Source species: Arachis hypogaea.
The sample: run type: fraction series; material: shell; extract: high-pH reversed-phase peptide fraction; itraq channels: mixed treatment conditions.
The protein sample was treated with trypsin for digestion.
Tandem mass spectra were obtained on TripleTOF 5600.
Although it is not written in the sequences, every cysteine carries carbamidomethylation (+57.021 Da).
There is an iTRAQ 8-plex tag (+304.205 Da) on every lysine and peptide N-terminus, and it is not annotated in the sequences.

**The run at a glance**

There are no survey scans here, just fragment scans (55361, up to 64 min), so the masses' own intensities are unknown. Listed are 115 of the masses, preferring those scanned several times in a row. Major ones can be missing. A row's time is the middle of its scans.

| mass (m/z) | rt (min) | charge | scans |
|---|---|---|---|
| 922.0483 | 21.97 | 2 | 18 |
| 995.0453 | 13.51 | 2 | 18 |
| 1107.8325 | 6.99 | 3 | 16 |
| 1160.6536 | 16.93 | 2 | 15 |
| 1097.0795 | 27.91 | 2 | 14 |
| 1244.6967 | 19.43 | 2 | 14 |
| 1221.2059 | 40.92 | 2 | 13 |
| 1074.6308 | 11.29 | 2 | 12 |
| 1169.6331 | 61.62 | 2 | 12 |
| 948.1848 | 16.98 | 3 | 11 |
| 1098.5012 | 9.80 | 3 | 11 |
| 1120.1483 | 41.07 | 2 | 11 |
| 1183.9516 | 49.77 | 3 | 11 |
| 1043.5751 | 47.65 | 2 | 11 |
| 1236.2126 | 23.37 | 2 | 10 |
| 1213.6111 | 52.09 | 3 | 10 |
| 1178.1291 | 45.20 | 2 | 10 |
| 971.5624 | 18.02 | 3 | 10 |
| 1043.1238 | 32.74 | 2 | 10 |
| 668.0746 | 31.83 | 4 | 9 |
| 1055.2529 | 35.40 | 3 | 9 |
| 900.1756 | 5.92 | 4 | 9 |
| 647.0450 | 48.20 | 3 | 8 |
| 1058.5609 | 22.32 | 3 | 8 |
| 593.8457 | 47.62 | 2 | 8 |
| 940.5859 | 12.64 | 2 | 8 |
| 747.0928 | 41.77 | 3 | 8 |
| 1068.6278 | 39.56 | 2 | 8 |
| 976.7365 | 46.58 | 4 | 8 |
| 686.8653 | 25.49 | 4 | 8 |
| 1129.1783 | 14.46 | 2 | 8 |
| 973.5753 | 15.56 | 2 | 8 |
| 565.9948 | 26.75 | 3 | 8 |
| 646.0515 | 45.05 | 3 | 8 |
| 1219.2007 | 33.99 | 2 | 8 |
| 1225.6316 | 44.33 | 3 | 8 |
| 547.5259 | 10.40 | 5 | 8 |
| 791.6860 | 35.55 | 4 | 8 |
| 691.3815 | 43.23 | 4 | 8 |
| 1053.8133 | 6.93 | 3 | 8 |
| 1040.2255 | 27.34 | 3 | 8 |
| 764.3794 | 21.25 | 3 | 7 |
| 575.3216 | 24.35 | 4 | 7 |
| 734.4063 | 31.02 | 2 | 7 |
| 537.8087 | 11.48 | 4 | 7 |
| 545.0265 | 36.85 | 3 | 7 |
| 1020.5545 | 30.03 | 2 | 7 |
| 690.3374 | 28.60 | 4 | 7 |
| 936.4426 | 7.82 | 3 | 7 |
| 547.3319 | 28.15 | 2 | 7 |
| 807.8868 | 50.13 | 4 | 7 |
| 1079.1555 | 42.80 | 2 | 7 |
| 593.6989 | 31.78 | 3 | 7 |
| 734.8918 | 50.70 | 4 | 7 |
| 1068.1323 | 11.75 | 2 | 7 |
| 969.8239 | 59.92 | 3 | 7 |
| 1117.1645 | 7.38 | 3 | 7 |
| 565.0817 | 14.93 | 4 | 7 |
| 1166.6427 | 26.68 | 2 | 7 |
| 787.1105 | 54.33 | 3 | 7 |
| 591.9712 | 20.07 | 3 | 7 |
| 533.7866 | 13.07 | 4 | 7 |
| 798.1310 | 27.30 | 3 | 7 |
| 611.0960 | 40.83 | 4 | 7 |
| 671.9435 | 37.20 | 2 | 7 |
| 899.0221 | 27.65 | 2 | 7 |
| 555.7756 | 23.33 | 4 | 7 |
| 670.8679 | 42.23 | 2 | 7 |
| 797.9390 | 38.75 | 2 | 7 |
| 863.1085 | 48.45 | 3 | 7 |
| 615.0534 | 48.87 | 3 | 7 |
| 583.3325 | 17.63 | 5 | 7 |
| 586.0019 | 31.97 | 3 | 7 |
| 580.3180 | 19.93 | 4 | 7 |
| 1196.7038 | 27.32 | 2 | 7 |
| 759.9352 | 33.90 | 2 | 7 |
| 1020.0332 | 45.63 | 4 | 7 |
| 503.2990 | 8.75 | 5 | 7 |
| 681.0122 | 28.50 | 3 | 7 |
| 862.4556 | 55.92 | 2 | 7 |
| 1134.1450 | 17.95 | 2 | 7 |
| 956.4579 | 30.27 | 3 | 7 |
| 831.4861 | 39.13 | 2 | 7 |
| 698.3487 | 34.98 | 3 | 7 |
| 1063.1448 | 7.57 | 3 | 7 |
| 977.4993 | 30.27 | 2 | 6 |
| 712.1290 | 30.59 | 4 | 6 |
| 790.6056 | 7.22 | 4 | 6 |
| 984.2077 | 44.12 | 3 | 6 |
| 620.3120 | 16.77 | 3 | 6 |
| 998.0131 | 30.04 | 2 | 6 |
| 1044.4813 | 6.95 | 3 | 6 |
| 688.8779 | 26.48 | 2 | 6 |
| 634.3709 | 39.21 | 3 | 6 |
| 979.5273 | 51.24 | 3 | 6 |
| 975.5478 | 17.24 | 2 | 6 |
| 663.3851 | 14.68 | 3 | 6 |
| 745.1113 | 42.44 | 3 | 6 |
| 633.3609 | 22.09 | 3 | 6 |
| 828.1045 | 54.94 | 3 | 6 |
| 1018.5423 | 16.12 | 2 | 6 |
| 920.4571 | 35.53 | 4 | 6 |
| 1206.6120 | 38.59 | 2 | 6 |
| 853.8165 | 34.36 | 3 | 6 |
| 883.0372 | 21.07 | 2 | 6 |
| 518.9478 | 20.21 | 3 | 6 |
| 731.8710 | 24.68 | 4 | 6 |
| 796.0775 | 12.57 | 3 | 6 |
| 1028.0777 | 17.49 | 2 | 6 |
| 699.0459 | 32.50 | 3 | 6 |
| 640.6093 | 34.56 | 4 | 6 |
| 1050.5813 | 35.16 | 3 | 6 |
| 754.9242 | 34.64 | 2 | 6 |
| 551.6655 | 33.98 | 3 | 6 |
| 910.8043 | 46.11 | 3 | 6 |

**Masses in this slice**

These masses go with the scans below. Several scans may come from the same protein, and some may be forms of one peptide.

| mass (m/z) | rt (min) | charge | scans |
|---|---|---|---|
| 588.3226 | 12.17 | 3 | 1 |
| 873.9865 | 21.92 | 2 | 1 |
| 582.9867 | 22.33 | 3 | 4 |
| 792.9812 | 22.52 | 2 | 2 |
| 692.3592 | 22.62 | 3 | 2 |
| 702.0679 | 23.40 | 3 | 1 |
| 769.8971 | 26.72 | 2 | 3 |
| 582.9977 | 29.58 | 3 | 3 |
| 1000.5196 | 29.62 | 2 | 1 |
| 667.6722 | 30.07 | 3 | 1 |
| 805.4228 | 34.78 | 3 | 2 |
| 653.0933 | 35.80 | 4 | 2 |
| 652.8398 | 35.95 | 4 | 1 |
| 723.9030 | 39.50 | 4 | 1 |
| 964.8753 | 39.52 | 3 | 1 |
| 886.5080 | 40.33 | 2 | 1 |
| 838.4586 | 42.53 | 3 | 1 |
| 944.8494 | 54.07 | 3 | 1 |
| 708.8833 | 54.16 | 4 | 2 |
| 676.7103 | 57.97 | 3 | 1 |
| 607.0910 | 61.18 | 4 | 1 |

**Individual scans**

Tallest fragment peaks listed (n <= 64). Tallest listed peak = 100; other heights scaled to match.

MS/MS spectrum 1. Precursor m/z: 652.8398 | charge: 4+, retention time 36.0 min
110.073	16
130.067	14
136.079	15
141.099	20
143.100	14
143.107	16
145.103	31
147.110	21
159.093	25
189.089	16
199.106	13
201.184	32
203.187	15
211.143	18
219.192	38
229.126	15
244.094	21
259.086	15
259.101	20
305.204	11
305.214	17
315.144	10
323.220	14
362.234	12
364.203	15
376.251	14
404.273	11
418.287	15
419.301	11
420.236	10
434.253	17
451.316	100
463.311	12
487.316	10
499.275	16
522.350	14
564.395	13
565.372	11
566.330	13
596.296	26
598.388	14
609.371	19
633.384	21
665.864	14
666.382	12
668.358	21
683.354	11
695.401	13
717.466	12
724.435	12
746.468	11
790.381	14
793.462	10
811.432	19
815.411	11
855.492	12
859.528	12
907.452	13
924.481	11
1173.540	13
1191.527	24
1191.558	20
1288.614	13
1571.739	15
Best hit: GHIDFDSDPWPLISDSAK
Est. probability: 90%
Could also be: nothing close
From: non-specific serine/threonine protein kinase (Ahy_A03g010110, A0A445DL71)
Matched peaks:
mz,ion
451.316,y1
522.350,y2
811.432,y5
362.234,b1
364.203,b4++
1191.558,b8
1288.614,b9
1571.739,b11
1173.540,b8-H2O
110.073,imm H
159.093,imm W
305.214,tag ion

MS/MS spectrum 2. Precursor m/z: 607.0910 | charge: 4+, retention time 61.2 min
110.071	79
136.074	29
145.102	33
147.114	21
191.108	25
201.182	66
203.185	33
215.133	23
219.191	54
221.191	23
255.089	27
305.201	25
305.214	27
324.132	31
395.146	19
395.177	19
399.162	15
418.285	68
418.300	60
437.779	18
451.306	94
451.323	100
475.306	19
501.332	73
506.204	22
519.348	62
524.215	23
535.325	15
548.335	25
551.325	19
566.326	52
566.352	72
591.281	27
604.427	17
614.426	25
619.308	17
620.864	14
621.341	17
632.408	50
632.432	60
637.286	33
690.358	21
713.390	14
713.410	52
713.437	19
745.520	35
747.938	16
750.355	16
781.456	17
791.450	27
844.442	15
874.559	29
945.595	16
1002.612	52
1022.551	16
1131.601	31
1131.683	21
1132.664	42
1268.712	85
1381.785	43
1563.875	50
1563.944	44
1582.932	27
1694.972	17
Best hit: ITLLEAGEHILSMFDK
Est. probability: 99%
Could also be: nothing close
From: NADH:ubiquinone reductase (non-electrogenic) (Ahy_A02g005816, A0A445E8H6)
Matched peaks:
mz,ion
451.323,y1
566.352,y2
713.410,y3
844.442,y4
418.300,b1
519.348,b2
632.432,b3
745.520,b4
874.559,b5
945.595,b6
1002.612,b7
1268.712,b9
1381.785,b10
747.938,b11++
791.450,b12++
548.335,y2-H2O
501.332,b2-H2O
614.426,b3-H2O
1563.875,b12-H2O
1694.972,b13-H2O
604.427,a3
324.132,internal GEH
110.071,imm H
305.214,tag ion

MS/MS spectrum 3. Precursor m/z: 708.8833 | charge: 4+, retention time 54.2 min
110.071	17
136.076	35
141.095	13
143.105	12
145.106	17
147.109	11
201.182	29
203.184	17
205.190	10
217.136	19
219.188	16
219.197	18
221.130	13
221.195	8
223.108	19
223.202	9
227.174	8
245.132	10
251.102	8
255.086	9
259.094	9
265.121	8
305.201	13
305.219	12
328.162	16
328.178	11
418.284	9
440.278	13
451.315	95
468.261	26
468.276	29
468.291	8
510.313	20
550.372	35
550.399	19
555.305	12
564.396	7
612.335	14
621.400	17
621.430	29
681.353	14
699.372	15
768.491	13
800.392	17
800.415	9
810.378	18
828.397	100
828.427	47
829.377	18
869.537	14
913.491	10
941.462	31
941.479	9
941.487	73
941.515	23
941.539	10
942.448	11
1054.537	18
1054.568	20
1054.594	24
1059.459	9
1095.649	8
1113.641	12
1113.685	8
Best hit: YSGSELLLSYTSNPFTFAVK
Est. probability: 99%
Could also be: nothing close
From: Alpha-xylosidase (Ahy_B05g076405, A0A444Z364)
Matched peaks:
mz,ion
451.315,y1
621.430,y3
768.491,y4
869.537,y5
1113.641,y7
468.276,b1
555.305,b2
612.335,b3
699.372,b4
828.397,b5
941.487,b6
1054.568,b7
1095.649,y7-H2O
681.353,b4-H2O
810.378,b5-H2O
440.278,a1
913.491,a6
223.108,internal SY-CO
227.174,internal LL
251.102,internal SY
136.076,imm Y

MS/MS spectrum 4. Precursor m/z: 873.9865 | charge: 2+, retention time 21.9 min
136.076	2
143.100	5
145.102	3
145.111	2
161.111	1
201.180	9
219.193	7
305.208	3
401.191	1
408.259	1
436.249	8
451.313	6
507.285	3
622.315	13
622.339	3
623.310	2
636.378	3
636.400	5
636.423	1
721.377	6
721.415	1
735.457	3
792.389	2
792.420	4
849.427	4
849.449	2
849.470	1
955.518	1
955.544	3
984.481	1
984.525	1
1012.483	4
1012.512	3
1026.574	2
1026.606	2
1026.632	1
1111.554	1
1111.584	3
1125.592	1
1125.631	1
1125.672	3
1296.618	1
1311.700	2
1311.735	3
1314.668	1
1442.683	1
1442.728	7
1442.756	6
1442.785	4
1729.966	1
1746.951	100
Best hit: MADVAGYVGQK
Est. probability: 99%
Could also be: nothing close
From: Oleosin Ara h 10.0101 (Ahy_A06g029932, Q647G5) (or a close relative)
Matched peaks:
mz,ion
451.313,y1
636.400,y3
735.457,y4
955.544,y6
1026.574,y7
1125.672,y8
1311.735,y10
436.249,b1
507.285,b2
622.315,b3
721.377,b4
792.420,b5
849.449,b6
1012.512,b7
1111.584,b8
408.259,a1
1746.951,parent
136.076,imm Y

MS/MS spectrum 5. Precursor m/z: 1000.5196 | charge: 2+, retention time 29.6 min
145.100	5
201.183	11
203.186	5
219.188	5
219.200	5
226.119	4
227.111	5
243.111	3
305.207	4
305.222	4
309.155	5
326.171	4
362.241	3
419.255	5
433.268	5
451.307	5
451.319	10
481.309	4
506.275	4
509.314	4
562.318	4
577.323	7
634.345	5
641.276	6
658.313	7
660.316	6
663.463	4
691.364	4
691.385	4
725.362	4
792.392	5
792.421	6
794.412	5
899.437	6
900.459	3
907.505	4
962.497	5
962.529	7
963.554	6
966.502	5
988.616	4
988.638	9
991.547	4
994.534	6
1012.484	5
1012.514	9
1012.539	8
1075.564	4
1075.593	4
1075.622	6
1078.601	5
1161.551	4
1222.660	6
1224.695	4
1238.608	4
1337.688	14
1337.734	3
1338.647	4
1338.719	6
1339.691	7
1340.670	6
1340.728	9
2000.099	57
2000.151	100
Best hit: QELYQWESVAQSAR isolated at M+1
Est. probability: 30%
Could also be: NSHVSTGRNSHVSTGR - 25%
From: Alpha-xylosidase (Ahy_B05g076405, A0A444Z364), if the peptide is right
Matched peaks for the leading candidate:
mz,ion
1161.551,y10
433.268,b1
562.318,b2
966.502,b5

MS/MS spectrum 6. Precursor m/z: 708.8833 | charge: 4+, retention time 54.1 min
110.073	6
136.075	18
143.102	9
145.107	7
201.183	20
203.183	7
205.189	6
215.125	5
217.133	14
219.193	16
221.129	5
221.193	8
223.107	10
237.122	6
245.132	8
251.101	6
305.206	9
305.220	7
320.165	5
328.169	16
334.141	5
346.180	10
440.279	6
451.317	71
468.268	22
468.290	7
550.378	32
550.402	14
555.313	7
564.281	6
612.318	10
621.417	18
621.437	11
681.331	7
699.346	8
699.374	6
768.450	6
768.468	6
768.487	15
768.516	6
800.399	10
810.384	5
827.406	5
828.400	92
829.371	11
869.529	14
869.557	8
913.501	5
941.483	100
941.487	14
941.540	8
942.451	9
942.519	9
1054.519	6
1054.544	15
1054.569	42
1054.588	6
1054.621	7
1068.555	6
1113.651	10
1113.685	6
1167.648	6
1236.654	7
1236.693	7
Same precursor as scan 3 and at about the same time. Shared peaks include scan 3's b5, b6, b7, y1, y3, y4, y5 and y7.
Best hit: YSGSELLLSYTSNPFTFAVK
Est. probability: 99%
Could also be: nothing close
From: Alpha-xylosidase (Ahy_B05g076405, A0A444Z364)
Matched peaks:
mz,ion
451.317,y1
550.378,y2
621.417,y3
768.487,y4
869.529,y5
1113.651,y7
468.268,b1
555.313,b2
612.318,b3
699.374,b4
828.400,b5
941.487,b6
1054.569,b7
1167.648,b8
810.384,b5-H2O
1236.693,b9-H2O
440.279,a1
800.399,a5
223.107,internal SY-CO
251.101,internal SY
564.281,internal PFTFA
136.075,imm Y

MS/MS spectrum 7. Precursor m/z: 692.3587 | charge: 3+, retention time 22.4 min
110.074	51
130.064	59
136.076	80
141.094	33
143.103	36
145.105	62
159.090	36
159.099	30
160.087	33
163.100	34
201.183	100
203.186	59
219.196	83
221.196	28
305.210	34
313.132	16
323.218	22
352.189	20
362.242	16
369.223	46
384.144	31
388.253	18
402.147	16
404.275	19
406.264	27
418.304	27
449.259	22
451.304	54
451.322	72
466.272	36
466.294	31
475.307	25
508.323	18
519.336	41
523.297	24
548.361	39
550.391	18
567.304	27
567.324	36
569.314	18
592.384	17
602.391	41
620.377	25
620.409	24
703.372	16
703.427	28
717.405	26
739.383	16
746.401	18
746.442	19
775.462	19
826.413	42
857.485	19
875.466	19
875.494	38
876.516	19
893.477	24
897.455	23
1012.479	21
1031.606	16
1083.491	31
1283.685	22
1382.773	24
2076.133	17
Best hit: TLTWSVADASGDTPPPR
Est. probability: 99%
Could also be: nothing close
From: Nitrile-specifier protein (Ahy_B04g068970, A0A444ZBG5)
Matched peaks:
mz,ion
369.223,y3
466.272,y4
567.324,y5
739.383,y7
826.413,y8
897.455,y9
1012.479,y10
1083.491,y11
406.264,b1
519.336,b2
449.259,y4-NH3
602.391,b3-H2O
875.494,b5-H2O
159.090,imm W

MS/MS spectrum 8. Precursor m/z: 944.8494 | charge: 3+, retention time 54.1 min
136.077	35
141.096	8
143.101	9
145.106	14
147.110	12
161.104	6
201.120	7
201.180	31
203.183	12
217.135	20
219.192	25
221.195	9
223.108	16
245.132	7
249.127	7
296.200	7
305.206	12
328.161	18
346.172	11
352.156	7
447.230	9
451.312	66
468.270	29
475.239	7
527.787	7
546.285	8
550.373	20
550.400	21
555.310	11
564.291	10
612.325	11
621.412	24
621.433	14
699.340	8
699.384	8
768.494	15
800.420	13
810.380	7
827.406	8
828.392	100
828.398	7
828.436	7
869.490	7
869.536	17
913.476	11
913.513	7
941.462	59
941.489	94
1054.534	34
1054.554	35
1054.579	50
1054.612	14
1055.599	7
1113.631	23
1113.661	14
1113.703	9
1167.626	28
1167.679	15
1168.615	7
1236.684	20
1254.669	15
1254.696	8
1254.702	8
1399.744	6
Same neutral mass as scan 3, at another charge and at about the same time. The peaks in common include that scan's b5, b6, b7, y1, y3, y4, y5 and y7.
Best hit: YSGSELLLSYTSNPFTFAVK
Est. probability: 99%
Could also be: nothing close
From: Alpha-xylosidase (Ahy_B05g076405, A0A444Z364)
Matched peaks:
mz,ion
451.312,y1
621.433,y3
768.494,y4
869.536,y5
1113.661,y7
468.270,b1
555.310,b2
612.325,b3
828.398,b5
941.489,b6
1054.579,b7
1167.679,b8
1254.696,b9
699.384,y10-H2O++
810.380,b5-H2O
1236.684,b9-H2O
1399.744,b10-H2O
136.077,imm Y

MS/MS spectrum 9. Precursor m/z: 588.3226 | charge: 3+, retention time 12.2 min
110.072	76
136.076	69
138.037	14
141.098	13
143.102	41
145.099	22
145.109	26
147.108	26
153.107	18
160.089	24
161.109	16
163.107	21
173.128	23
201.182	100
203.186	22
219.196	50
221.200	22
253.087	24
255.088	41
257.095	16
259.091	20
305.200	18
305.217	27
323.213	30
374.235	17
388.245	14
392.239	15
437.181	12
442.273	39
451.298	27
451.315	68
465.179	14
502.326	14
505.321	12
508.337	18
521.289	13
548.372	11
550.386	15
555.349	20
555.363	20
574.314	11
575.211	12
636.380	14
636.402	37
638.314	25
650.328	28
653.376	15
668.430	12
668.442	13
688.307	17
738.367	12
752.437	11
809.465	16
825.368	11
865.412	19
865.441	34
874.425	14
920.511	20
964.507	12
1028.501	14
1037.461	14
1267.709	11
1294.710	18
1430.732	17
Against scan 4, this peptide measures about 15.99 Da heavier. Shared peaks include scan 4's y1 and y3. Moved by the same mass: that scan's b3 to 638.314, b6 to 865.441, b7 to 1028.501.
Best hit: M[+15.9949]ADVAGYVGQK
Est. probability: 95%
Could also be: nothing close
From: Oleosin Ara h 10.0101 (Ahy_A06g029932, Q647G5) (or a close relative)
Matched peaks:
mz,ion
451.315,y1
636.402,y3
638.314,b3
865.441,b6
1028.501,b7
1294.710,y10-NH3
574.314,b3-CH4SO
964.507,b7-CH4SO
136.076,imm Y

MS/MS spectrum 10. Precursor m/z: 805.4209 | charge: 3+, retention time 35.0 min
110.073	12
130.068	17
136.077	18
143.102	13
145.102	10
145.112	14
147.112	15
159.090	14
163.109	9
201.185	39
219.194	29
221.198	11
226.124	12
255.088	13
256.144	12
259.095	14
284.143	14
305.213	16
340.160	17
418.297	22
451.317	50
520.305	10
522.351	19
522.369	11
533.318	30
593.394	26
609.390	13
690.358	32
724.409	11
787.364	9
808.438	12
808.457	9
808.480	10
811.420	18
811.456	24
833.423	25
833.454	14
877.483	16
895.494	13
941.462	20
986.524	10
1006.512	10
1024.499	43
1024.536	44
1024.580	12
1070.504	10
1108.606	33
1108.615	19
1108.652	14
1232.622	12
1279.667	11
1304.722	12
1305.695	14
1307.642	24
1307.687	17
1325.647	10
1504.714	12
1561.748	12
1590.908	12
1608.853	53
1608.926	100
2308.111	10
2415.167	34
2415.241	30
Best hit: IDFDSDPWPLISDSAK
Est. probability: 85%
Could also be: nothing close
From: non-specific serine/threonine protein kinase (Ahy_A03g010110, A0A445DL71)
Matched peaks:
mz,ion
451.317,y1
522.351,y2
609.390,y3
724.409,y4
811.456,y5
941.462,y14++
418.297,b1
533.318,b2
159.090,imm W
305.213,tag ion

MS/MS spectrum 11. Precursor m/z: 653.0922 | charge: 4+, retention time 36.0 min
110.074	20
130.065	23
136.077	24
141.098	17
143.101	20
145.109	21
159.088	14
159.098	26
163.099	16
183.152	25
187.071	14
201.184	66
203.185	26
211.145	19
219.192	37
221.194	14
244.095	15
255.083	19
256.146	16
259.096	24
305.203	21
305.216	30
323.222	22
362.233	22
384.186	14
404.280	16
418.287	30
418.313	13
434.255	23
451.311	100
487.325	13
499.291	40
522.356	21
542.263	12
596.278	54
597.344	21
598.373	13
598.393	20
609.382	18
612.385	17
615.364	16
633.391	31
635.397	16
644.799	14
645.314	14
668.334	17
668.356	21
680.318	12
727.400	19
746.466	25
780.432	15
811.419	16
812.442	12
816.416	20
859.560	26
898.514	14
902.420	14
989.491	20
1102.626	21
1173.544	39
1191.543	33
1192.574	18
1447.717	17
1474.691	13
Best hit: GHIDFDSDPWPLISDSAK isolated at M+1
Est. probability: 99%
Could also be: nothing close
From: non-specific serine/threonine protein kinase (Ahy_A03g010110, A0A445DL71)
Matched peaks:
mz,ion
451.311,y1
522.356,y2
609.382,y3
305.203,y3++
362.233,b1
499.291,b2
612.385,b3
727.400,b4
989.491,b6
1191.543,b8
596.278,b8++
644.799,b9++
1474.691,b10
1173.544,b8-H2O
110.074,imm H
159.088,imm W

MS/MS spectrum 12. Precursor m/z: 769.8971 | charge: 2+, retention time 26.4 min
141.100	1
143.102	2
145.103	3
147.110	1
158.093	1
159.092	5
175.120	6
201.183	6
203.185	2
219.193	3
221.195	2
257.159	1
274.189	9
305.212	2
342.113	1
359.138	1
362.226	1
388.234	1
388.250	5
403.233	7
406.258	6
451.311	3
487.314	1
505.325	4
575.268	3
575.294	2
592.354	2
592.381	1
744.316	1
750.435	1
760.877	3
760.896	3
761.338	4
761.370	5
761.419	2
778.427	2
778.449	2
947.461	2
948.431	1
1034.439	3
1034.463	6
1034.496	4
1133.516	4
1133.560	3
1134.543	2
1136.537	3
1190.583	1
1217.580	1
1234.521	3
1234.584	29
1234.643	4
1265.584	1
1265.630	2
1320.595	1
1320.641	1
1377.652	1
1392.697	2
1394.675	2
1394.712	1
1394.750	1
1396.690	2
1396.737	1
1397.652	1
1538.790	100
Best hit: TVSWWGDEVR
Est. probability: 99%
Could also be: nothing close
From: Alpha-xylosidase (Ahy_B05g076405, A0A444Z364)
Matched peaks:
mz,ion
175.120,y1
274.189,y2
403.233,y3
575.268,y5
761.370,y6
1034.463,y8
1133.516,y9
406.258,b1
505.325,b2
592.354,b3
778.449,b4
1265.630,b8
158.093,y1-NH3
257.159,y2-NH3
487.314,b2-H2O
760.896,parent-H2O++
1538.790,parent
359.138,internal WGD
159.092,imm W
305.212,tag ion

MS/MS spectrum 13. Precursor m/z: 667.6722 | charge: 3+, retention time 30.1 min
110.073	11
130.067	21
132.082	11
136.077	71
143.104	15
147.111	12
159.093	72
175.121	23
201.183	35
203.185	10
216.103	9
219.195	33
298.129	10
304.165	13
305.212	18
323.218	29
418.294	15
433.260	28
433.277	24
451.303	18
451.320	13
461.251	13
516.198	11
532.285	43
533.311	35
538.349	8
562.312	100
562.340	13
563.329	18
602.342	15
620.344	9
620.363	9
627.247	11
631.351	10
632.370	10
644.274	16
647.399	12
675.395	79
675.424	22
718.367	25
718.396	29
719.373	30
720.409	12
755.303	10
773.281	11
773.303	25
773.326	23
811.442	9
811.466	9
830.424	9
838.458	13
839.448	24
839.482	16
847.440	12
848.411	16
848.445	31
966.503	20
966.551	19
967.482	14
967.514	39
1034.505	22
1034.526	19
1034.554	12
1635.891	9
Best hit: QELYQ[+0.9840]WESVAQSAR isolated at M+1
Est. probability: 85%
Could also be: nothing close
From: Alpha-xylosidase (Ahy_B05g076405, A0A444Z364)
Matched peaks:
mz,ion
175.121,y1
461.251,y4
532.285,y5
631.351,y6
718.396,y7
847.440,y8
433.277,b1
562.312,b2
675.395,b3
838.458,b4
967.514,b5
830.424,y8-NH3
647.399,a3
136.077,imm Y
159.093,imm W
848.445,y8 iso1

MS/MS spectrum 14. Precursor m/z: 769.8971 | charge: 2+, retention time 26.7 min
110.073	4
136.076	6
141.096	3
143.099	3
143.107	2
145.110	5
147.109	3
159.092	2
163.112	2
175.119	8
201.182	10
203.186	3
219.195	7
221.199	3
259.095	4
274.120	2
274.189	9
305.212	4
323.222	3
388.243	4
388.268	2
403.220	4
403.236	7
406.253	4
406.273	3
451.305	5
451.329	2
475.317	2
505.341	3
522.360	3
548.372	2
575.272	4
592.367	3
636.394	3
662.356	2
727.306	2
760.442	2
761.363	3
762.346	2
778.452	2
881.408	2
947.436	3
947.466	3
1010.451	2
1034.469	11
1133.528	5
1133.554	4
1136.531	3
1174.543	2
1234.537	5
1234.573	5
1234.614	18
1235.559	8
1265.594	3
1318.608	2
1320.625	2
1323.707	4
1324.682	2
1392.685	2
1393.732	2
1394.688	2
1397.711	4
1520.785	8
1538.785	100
Same precursor as scan 12 and at about the same time. The peaks in common include that scan's b4, y1, y2, y3, y5, y6, y8 and y9.
Best hit: TVSWWGDEVR
Est. probability: 99%
Could also be: nothing close
From: Alpha-xylosidase (Ahy_B05g076405, A0A444Z364)
Matched peaks:
mz,ion
175.119,y1
274.189,y2
403.236,y3
575.272,y5
761.363,y6
947.436,y7
1034.469,y8
1133.528,y9
406.253,b1
592.367,b3
778.452,b4
1265.594,b8
760.442,b4-H2O
1538.785,parent
159.092,imm W
305.212,tag ion

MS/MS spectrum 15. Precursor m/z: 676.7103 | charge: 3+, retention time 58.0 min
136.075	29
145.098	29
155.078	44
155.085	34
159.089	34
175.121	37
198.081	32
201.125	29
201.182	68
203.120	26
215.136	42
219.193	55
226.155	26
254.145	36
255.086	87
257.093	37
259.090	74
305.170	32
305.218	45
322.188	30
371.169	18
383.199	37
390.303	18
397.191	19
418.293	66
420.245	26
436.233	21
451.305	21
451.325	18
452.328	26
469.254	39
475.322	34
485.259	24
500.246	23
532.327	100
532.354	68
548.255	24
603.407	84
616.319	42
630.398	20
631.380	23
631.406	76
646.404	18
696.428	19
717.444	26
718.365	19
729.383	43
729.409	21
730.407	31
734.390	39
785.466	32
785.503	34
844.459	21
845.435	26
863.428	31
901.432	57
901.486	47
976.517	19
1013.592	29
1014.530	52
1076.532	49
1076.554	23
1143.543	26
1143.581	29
Best hit: IGGVPGVEIGDIFFFR isolated at M+1
Est. probability: 99%
Could also be: nothing close
From: Histone-lysine N-methyltransferase (Ahy_B06g083715, A0A444YQF6)
Matched peaks:
mz,ion
175.121,y1
322.188,y2
469.254,y3
616.319,y4
729.409,y5
1014.530,y8
1143.581,y9
418.293,b1
475.322,b2
631.406,b4
1013.592,b8
390.303,a1
730.407,y5 iso1

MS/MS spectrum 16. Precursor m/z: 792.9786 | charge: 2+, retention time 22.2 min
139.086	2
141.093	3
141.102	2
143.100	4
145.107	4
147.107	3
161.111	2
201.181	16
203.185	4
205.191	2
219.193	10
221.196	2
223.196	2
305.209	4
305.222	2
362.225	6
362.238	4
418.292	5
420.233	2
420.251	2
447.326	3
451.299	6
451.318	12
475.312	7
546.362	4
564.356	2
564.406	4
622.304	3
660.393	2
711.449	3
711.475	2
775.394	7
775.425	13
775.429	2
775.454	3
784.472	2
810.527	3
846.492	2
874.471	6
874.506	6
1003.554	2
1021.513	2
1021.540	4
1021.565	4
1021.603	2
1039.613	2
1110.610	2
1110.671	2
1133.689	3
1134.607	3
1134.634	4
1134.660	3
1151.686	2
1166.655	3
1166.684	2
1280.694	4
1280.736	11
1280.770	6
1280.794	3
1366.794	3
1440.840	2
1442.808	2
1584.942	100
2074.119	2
Best hit: GLANDVFIK
Est. probability: 99%
Could also be: nothing close
From: Alpha-xylosidase (Ahy_B05g076405, A0A444Z364)
Matched peaks:
mz,ion
451.318,y1
564.406,y2
711.475,y3
810.527,y4
1039.613,y6
362.238,b1
475.312,b2
546.362,b3
660.393,b4
775.425,b5
874.506,b6
1021.565,b7
1134.634,b8
1021.603,y6-H2O
1003.554,b7-H2O
447.326,a2
784.472,parent-NH3++

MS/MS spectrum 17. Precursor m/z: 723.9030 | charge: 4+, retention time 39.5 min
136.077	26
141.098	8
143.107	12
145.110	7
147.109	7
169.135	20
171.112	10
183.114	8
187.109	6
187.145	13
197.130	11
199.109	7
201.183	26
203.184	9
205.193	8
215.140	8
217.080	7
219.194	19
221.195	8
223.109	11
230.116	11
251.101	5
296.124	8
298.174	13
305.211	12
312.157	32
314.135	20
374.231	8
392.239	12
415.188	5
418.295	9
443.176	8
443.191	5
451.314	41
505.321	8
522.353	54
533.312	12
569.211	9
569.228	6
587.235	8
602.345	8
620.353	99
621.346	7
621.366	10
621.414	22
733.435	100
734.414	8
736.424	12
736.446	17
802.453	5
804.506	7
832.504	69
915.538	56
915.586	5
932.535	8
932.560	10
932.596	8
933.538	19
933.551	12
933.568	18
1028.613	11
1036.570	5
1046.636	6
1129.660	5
Best hit: SLDLVTLTQVPTDEGSPVDVAK
Est. probability: 99%
Could also be: nothing close
From: Protein KAKU4 (Ahy_B08g089639, A0A444XYE4)
Matched peaks:
mz,ion
451.314,y1
522.353,y2
621.414,y3
736.446,y4
932.560,y6
392.239,b1
505.321,b2
620.353,b3
733.435,b4
832.504,b5
933.551,b6
1046.636,b7
602.345,b3-H2O
915.538,b6-H2O
1028.613,b7-H2O
1129.660,b8-H2O
804.506,a5
171.112,internal VA
217.080,internal TD
296.124,internal PTD-H2O
298.174,internal VPT
314.135,internal PTD
443.176,internal PTDE
305.211,tag ion

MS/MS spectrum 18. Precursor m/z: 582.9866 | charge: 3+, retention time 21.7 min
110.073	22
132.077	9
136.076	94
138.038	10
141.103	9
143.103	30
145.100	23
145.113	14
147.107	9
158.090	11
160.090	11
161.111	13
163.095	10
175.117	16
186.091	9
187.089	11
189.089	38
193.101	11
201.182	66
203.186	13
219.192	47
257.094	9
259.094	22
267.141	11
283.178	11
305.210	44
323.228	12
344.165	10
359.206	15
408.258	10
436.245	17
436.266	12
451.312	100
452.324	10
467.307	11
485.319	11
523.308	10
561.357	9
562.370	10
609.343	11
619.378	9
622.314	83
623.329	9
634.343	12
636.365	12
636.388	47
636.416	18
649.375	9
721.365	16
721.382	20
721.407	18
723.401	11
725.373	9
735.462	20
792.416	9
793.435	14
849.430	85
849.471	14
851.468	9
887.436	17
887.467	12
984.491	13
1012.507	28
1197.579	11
Same neutral mass as scan 4, at another charge and at about the same time. The peaks in common include scan 4's b3, b4, b5, b6, b7, y1, y3 and y4.
Best hit: MADVAGYVGQK
Est. probability: 99%
Could also be: nothing close
From: Oleosin Ara h 10.0101 (Ahy_A06g029932, Q647G5) (or a close relative)
Matched peaks:
mz,ion
451.312,y1
636.388,y3
735.462,y4
436.245,b1
622.314,b3
721.382,b4
792.416,b5
849.430,b6
1012.507,b7
561.357,y2-H2O
619.378,y3-NH3
408.258,a1
136.076,imm Y
305.210,tag ion

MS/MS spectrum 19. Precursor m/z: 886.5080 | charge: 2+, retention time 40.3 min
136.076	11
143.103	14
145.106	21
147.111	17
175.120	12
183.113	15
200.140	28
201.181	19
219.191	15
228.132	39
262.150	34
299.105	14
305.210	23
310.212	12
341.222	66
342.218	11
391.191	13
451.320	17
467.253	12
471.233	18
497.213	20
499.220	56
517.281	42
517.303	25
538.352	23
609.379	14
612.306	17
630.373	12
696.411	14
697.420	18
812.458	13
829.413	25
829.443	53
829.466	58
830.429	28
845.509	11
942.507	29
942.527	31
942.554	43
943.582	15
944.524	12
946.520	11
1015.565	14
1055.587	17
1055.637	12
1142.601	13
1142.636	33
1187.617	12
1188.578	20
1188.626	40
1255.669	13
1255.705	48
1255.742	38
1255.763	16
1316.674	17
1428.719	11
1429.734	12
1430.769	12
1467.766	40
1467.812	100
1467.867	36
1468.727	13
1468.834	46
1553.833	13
Best hit: PDLSILPIVEESR
Est. probability: 99%
Could also be: nothing close
From: Uncharacterized protein (Ahy_B05g074819, A0A444YZV2)
Matched peaks:
mz,ion
175.120,y1
262.150,y2
391.191,y3
829.443,y7
942.527,y8
1142.636,y10
1255.742,y11
517.303,b2
630.373,b3
943.582,b6

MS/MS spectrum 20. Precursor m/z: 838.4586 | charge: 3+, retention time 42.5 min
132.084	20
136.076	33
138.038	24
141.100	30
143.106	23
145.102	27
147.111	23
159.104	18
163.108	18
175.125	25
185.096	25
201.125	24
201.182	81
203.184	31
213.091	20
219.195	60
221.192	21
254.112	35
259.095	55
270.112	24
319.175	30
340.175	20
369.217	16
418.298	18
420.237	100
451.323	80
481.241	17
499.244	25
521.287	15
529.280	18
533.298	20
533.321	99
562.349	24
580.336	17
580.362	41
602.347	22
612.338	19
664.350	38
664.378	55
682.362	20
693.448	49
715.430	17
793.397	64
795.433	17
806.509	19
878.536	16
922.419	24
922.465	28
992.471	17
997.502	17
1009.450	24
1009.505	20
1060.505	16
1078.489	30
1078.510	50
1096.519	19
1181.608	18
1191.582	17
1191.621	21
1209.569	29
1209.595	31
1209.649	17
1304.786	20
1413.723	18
Best hit: DLMEESSLPSSLNILEK
Est. probability: 99%
Could also be: nothing close
From: Retinoblastoma-related protein (Ahy_B06g085658, A0A444YVB5)
Matched peaks:
mz,ion
451.323,y1
580.362,y2
693.448,y3
1304.786,y9
420.237,b1
533.321,b2
793.397,b4
922.465,b5
1096.519,b7
1209.595,b8
562.349,y2-H2O
1078.510,b7-H2O
1191.582,b8-H2O
1181.608,a8
612.338,internal PSSLNI

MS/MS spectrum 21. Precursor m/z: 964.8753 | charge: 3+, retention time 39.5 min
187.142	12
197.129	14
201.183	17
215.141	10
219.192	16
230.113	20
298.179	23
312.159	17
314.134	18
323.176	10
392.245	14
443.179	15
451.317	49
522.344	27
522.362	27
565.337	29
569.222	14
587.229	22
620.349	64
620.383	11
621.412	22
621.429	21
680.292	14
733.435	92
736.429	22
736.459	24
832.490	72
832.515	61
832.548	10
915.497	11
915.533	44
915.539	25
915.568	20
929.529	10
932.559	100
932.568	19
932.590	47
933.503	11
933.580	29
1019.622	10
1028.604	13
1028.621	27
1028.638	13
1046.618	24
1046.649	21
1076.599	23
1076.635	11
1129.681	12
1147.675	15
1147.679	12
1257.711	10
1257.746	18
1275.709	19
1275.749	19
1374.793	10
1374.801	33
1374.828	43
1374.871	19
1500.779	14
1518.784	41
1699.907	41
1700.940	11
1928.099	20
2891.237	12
The same neutral mass as scan 17, at another charge and at about the same time. Shared peaks include scan 17's b4, b5, b7, y1, y2, y3, y4 and y6.
Best hit: SLDLVTLTQVPTDEGSPVDVAK
Est. probability: 99%
Could also be: nothing close
From: Protein KAKU4 (Ahy_B08g089639, A0A444XYE4)
Matched peaks:
mz,ion
451.317,y1
522.362,y2
621.429,y3
736.459,y4
932.568,y6
1019.622,y7
1076.635,y8
1518.784,y12
392.245,b1
620.349,b3
733.435,b4
832.515,b5
1046.649,b7
1147.679,b8
1275.749,b9
1374.801,b10
1500.779,y12-H2O
915.539,b6-H2O
1028.638,b7-H2O
1129.681,b8-H2O
1257.746,b9-H2O
298.179,internal VPT
314.134,internal PTD
443.179,internal PTDE
587.229,internal PTDEGS

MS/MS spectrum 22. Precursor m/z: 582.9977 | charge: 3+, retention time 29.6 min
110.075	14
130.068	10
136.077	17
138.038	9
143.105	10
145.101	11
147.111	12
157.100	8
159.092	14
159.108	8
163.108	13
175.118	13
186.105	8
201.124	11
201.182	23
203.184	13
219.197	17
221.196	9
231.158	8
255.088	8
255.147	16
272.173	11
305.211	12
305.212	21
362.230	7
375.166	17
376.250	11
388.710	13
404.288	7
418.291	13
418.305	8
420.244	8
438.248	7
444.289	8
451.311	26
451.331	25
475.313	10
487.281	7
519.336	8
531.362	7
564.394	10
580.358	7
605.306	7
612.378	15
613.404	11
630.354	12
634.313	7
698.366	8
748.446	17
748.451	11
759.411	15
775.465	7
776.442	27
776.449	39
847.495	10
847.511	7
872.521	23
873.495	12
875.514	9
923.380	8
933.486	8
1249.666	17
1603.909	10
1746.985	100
Best hit: RWEVPYNLLPR
Est. probability: 99%
Could also be: nothing close
From: Alpha-xylosidase (Ahy_B05g076405, A0A444Z364)
Matched peaks:
mz,ion
175.118,y1
272.173,y2
612.378,y5
231.158,b1++
776.442,b3
875.514,b4
438.248,b4++
1249.666,b7
255.147,y2-NH3
759.411,b3-NH3
748.446,a3
847.511,a4
1746.985,parent
375.166,internal PYN
136.077,imm Y
159.092,imm W
305.212,tag ion

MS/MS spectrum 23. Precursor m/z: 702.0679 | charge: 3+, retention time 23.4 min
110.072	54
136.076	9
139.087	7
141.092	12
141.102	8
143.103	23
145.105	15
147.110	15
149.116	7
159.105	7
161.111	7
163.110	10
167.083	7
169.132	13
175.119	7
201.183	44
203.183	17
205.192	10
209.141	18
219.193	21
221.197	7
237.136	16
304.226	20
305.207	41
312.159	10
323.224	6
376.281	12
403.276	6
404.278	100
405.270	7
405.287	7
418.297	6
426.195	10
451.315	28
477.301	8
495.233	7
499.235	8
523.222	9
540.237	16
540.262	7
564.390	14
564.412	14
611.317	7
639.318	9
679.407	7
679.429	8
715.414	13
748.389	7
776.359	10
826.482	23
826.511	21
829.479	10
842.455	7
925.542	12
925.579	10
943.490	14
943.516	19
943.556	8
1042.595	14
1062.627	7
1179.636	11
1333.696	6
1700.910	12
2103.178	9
Best hit: VPVDNNVHVFDLK
Est. probability: 99%
Could also be: nothing close
From: Nitrile-specifier protein (Ahy_B04g068970, A0A444ZBG5)
Matched peaks:
mz,ion
451.315,y1
564.412,y2
679.429,y3
826.511,y4
925.579,y5
1062.627,y6
1700.910,y12
404.278,b1
829.479,b5
943.516,b6
1042.595,b7
1179.636,b8
842.455,y12-NH3++
376.281,a1
312.159,internal PVD
110.072,imm H

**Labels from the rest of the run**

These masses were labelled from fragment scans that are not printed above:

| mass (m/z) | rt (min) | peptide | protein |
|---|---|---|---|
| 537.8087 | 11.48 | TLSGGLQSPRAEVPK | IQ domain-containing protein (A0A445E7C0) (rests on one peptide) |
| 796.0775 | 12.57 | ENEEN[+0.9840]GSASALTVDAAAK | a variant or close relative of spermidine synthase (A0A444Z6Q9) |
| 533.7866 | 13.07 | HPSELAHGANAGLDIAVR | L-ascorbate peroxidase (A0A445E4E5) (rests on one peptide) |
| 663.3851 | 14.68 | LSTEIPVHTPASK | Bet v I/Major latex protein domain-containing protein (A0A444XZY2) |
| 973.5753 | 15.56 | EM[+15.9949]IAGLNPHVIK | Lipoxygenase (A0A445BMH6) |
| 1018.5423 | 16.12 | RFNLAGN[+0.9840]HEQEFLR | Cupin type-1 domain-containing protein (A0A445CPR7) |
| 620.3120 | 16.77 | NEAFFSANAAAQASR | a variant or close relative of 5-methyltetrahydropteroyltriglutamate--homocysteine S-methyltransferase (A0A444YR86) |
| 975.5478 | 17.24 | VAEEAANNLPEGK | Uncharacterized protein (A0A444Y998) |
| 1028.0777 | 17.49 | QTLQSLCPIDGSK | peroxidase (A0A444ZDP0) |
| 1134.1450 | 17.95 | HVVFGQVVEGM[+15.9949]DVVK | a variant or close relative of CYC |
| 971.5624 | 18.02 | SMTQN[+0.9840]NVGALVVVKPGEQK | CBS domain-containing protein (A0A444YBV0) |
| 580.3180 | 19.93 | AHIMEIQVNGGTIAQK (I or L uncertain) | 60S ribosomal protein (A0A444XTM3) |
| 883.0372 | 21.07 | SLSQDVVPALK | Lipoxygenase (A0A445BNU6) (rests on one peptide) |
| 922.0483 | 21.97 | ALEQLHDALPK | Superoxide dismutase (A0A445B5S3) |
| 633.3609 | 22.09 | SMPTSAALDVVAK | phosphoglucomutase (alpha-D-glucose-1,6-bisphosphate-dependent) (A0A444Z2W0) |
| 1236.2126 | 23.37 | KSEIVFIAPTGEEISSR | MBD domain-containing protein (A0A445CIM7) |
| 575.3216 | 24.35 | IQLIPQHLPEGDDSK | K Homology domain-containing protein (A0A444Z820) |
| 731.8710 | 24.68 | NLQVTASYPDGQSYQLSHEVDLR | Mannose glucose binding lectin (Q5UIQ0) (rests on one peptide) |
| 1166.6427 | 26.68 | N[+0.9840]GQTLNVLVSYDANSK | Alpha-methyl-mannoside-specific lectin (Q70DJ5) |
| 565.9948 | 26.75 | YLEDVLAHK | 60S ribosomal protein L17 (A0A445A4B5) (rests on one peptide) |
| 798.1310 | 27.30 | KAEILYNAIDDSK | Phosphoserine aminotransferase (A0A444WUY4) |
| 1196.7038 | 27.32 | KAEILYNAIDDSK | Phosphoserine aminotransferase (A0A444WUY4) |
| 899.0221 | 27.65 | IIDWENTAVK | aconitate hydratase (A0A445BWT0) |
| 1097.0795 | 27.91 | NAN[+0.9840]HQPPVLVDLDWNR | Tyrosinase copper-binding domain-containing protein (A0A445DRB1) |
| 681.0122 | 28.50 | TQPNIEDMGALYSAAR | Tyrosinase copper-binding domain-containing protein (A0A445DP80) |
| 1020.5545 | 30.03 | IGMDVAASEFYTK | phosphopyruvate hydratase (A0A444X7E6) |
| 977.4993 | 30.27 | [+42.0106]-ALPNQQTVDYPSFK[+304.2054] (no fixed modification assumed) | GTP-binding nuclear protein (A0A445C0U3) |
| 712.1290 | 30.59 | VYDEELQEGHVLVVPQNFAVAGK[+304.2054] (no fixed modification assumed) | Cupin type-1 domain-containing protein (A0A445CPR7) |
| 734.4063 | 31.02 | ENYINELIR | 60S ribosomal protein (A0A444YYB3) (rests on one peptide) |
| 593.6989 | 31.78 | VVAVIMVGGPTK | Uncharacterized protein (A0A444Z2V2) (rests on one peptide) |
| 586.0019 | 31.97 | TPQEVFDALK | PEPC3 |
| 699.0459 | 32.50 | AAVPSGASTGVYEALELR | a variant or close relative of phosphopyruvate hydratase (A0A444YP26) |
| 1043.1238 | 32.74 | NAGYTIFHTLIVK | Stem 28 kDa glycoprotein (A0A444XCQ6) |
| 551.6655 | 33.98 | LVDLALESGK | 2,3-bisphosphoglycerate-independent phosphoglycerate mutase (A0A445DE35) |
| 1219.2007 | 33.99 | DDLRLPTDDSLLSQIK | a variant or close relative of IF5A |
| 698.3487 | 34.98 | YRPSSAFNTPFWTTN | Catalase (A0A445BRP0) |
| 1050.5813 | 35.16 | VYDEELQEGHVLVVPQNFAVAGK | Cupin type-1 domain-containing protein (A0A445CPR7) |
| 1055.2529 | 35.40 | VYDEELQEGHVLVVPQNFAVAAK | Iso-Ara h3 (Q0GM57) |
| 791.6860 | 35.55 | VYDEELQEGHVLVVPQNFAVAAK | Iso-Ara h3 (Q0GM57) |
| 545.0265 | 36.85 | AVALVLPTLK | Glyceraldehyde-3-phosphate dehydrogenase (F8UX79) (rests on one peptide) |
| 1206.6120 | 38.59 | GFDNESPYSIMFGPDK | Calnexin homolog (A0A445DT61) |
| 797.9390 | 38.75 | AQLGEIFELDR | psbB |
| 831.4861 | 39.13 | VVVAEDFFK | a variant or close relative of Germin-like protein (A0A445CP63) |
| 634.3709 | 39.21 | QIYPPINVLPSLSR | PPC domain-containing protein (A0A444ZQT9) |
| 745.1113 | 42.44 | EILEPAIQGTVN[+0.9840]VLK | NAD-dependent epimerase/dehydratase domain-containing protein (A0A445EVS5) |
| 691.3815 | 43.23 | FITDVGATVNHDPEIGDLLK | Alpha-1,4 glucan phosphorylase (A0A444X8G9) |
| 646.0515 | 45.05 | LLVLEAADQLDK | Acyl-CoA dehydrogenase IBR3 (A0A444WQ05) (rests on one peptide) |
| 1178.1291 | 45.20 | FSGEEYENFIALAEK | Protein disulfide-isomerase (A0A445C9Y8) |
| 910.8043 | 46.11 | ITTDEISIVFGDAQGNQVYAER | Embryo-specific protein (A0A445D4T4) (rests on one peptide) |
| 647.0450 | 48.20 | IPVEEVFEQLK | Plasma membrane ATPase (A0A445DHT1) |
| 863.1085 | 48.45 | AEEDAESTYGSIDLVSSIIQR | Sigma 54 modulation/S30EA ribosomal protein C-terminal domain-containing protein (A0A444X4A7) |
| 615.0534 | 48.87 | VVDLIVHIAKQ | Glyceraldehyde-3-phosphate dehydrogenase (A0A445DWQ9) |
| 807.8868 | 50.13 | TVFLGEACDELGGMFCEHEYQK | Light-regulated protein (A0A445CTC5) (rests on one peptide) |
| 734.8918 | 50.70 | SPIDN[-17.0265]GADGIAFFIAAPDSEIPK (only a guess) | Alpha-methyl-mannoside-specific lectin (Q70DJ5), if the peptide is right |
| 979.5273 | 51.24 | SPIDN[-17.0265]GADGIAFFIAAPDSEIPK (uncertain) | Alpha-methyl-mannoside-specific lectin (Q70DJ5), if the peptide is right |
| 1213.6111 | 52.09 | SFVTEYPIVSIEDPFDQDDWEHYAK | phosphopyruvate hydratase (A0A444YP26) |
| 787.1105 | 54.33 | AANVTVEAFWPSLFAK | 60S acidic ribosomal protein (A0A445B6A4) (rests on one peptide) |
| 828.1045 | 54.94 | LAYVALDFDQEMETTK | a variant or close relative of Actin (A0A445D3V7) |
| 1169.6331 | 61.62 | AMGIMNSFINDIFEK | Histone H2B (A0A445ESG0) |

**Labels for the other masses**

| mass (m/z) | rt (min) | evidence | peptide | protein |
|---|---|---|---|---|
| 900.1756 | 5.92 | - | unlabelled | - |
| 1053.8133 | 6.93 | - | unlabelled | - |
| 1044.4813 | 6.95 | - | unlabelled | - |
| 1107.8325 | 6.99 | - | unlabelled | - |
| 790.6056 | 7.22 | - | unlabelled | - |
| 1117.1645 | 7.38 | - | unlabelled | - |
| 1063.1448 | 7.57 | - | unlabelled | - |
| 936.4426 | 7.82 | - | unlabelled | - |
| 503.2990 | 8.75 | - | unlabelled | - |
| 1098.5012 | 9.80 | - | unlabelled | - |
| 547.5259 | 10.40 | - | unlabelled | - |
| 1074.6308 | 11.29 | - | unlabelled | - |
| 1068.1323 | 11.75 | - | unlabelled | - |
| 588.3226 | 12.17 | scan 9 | M[+15.9949]ADVAGYVGQK | Ahy_A06g029932 (or a close relative) |
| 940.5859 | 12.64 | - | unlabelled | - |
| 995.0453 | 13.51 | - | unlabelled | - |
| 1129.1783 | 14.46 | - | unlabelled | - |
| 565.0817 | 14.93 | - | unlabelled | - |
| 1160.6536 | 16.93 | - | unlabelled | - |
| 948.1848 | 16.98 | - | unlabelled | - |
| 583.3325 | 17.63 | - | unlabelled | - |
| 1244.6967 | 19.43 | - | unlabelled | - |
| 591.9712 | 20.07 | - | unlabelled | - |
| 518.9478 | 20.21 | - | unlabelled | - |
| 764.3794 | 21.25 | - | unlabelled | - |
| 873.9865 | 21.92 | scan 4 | MADVAGYVGQK | Ahy_A06g029932 (or a close relative) |
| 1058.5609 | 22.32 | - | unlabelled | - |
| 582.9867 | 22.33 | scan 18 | MADVAGYVGQK | Ahy_A06g029932 (or a close relative) |
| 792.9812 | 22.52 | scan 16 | GLANDVFIK | Alpha-xylosidase (A0A444Z364) |
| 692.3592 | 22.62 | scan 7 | TLTWSVADASGDTPPPR | Nitrile-specifier protein (A0A444ZBG5) |
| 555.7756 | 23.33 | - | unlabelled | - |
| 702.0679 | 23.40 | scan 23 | VPVDNNVHVFDLK | Nitrile-specifier protein (A0A444ZBG5) |
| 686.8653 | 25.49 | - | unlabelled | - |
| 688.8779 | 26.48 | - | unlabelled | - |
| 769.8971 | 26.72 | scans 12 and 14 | TVSWWGDEVR | Alpha-xylosidase (A0A444Z364) |
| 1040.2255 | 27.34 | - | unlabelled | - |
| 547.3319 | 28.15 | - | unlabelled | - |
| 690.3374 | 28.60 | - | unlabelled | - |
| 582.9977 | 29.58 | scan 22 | RWEVPYNLLPR | Alpha-xylosidase (A0A444Z364) |
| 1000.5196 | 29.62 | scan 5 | QELYQWESVAQSAR isolated at M+1 (only a guess) | Alpha-xylosidase (A0A444Z364), if the peptide is right |
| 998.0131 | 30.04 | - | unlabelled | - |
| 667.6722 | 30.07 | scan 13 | QELYQ[+0.9840]WESVAQSAR isolated at M+1 | Alpha-xylosidase (A0A444Z364) |
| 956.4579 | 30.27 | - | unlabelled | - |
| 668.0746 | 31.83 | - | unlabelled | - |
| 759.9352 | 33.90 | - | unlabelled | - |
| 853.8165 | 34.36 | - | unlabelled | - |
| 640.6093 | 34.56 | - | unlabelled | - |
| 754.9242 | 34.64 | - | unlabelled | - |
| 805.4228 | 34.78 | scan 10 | IDFDSDPWPLISDSAK | non-specific serine/threonine protein kinase (A0A445DL71) |
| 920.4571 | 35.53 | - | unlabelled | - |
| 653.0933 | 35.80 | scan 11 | GHIDFDSDPWPLISDSAK isolated at M+1 | non-specific serine/threonine protein kinase (A0A445DL71) |
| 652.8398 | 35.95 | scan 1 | GHIDFDSDPWPLISDSAK | non-specific serine/threonine protein kinase (A0A445DL71) |
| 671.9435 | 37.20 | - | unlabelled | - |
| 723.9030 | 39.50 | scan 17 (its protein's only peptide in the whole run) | SLDLVTLTQVPTDEGSPVDVAK | Protein KAKU4 (A0A444XYE4) (rests on one peptide) |
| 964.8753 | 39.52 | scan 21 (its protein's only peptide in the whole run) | SLDLVTLTQVPTDEGSPVDVAK | Protein KAKU4 (A0A444XYE4) (rests on one peptide) |
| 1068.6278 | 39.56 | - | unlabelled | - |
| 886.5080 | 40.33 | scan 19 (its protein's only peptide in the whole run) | PDLSILPIVEESR | Uncharacterized protein (A0A444YZV2) (rests on one peptide) |
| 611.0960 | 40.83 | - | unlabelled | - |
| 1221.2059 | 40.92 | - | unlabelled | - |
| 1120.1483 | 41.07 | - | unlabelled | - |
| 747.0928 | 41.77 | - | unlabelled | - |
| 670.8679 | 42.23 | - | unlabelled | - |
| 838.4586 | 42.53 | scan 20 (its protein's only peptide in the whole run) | DLMEESSLPSSLNILEK | Retinoblastoma-related protein (A0A444YVB5) (rests on one peptide) |
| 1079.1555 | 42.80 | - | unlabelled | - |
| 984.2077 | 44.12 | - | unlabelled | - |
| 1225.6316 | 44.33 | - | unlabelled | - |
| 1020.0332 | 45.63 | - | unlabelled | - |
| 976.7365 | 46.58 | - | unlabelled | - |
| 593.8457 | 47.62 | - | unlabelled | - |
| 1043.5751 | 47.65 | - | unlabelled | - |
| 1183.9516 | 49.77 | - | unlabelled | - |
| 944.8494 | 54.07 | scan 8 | YSGSELLLSYTSNPFTFAVK | Alpha-xylosidase (A0A444Z364) |
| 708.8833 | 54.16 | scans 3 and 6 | YSGSELLLSYTSNPFTFAVK | Alpha-xylosidase (A0A444Z364) |
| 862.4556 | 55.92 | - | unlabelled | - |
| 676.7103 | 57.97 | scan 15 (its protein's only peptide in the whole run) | IGGVPGVEIGDIFFFR isolated at M+1 | Histone-lysine N-methyltransferase (A0A444YQF6) (rests on one peptide) |
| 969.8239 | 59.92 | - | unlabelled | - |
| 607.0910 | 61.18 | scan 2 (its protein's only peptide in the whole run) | ITLLEAGEHILSMFDK | NADH:ubiquinone reductase (non-electrogenic) (A0A445E8H6) (rests on one peptide) |

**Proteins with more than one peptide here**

- Scans 1, 10 and 11: 2 peptides of non-specific serine/threonine protein kinase (Ahy_A03g010110, A0A445DL71). These scans cover residues 313-330 of its 539 residues.
- Scans 3, 6, 8, 12, 13, 14, 16 and 22: 5 peptides of Alpha-xylosidase (Ahy_B05g076405, A0A444Z364). These scans cover residues 92-102, 126-145, 389-397, 422-431 and 634-647 of its 919 residues. Scan 5 may belong here too.
- Scans 7 and 23: 2 peptides of Nitrile-specifier protein (Ahy_B04g068970, A0A444ZBG5). These scans cover residues 44-73 of its 325 residues.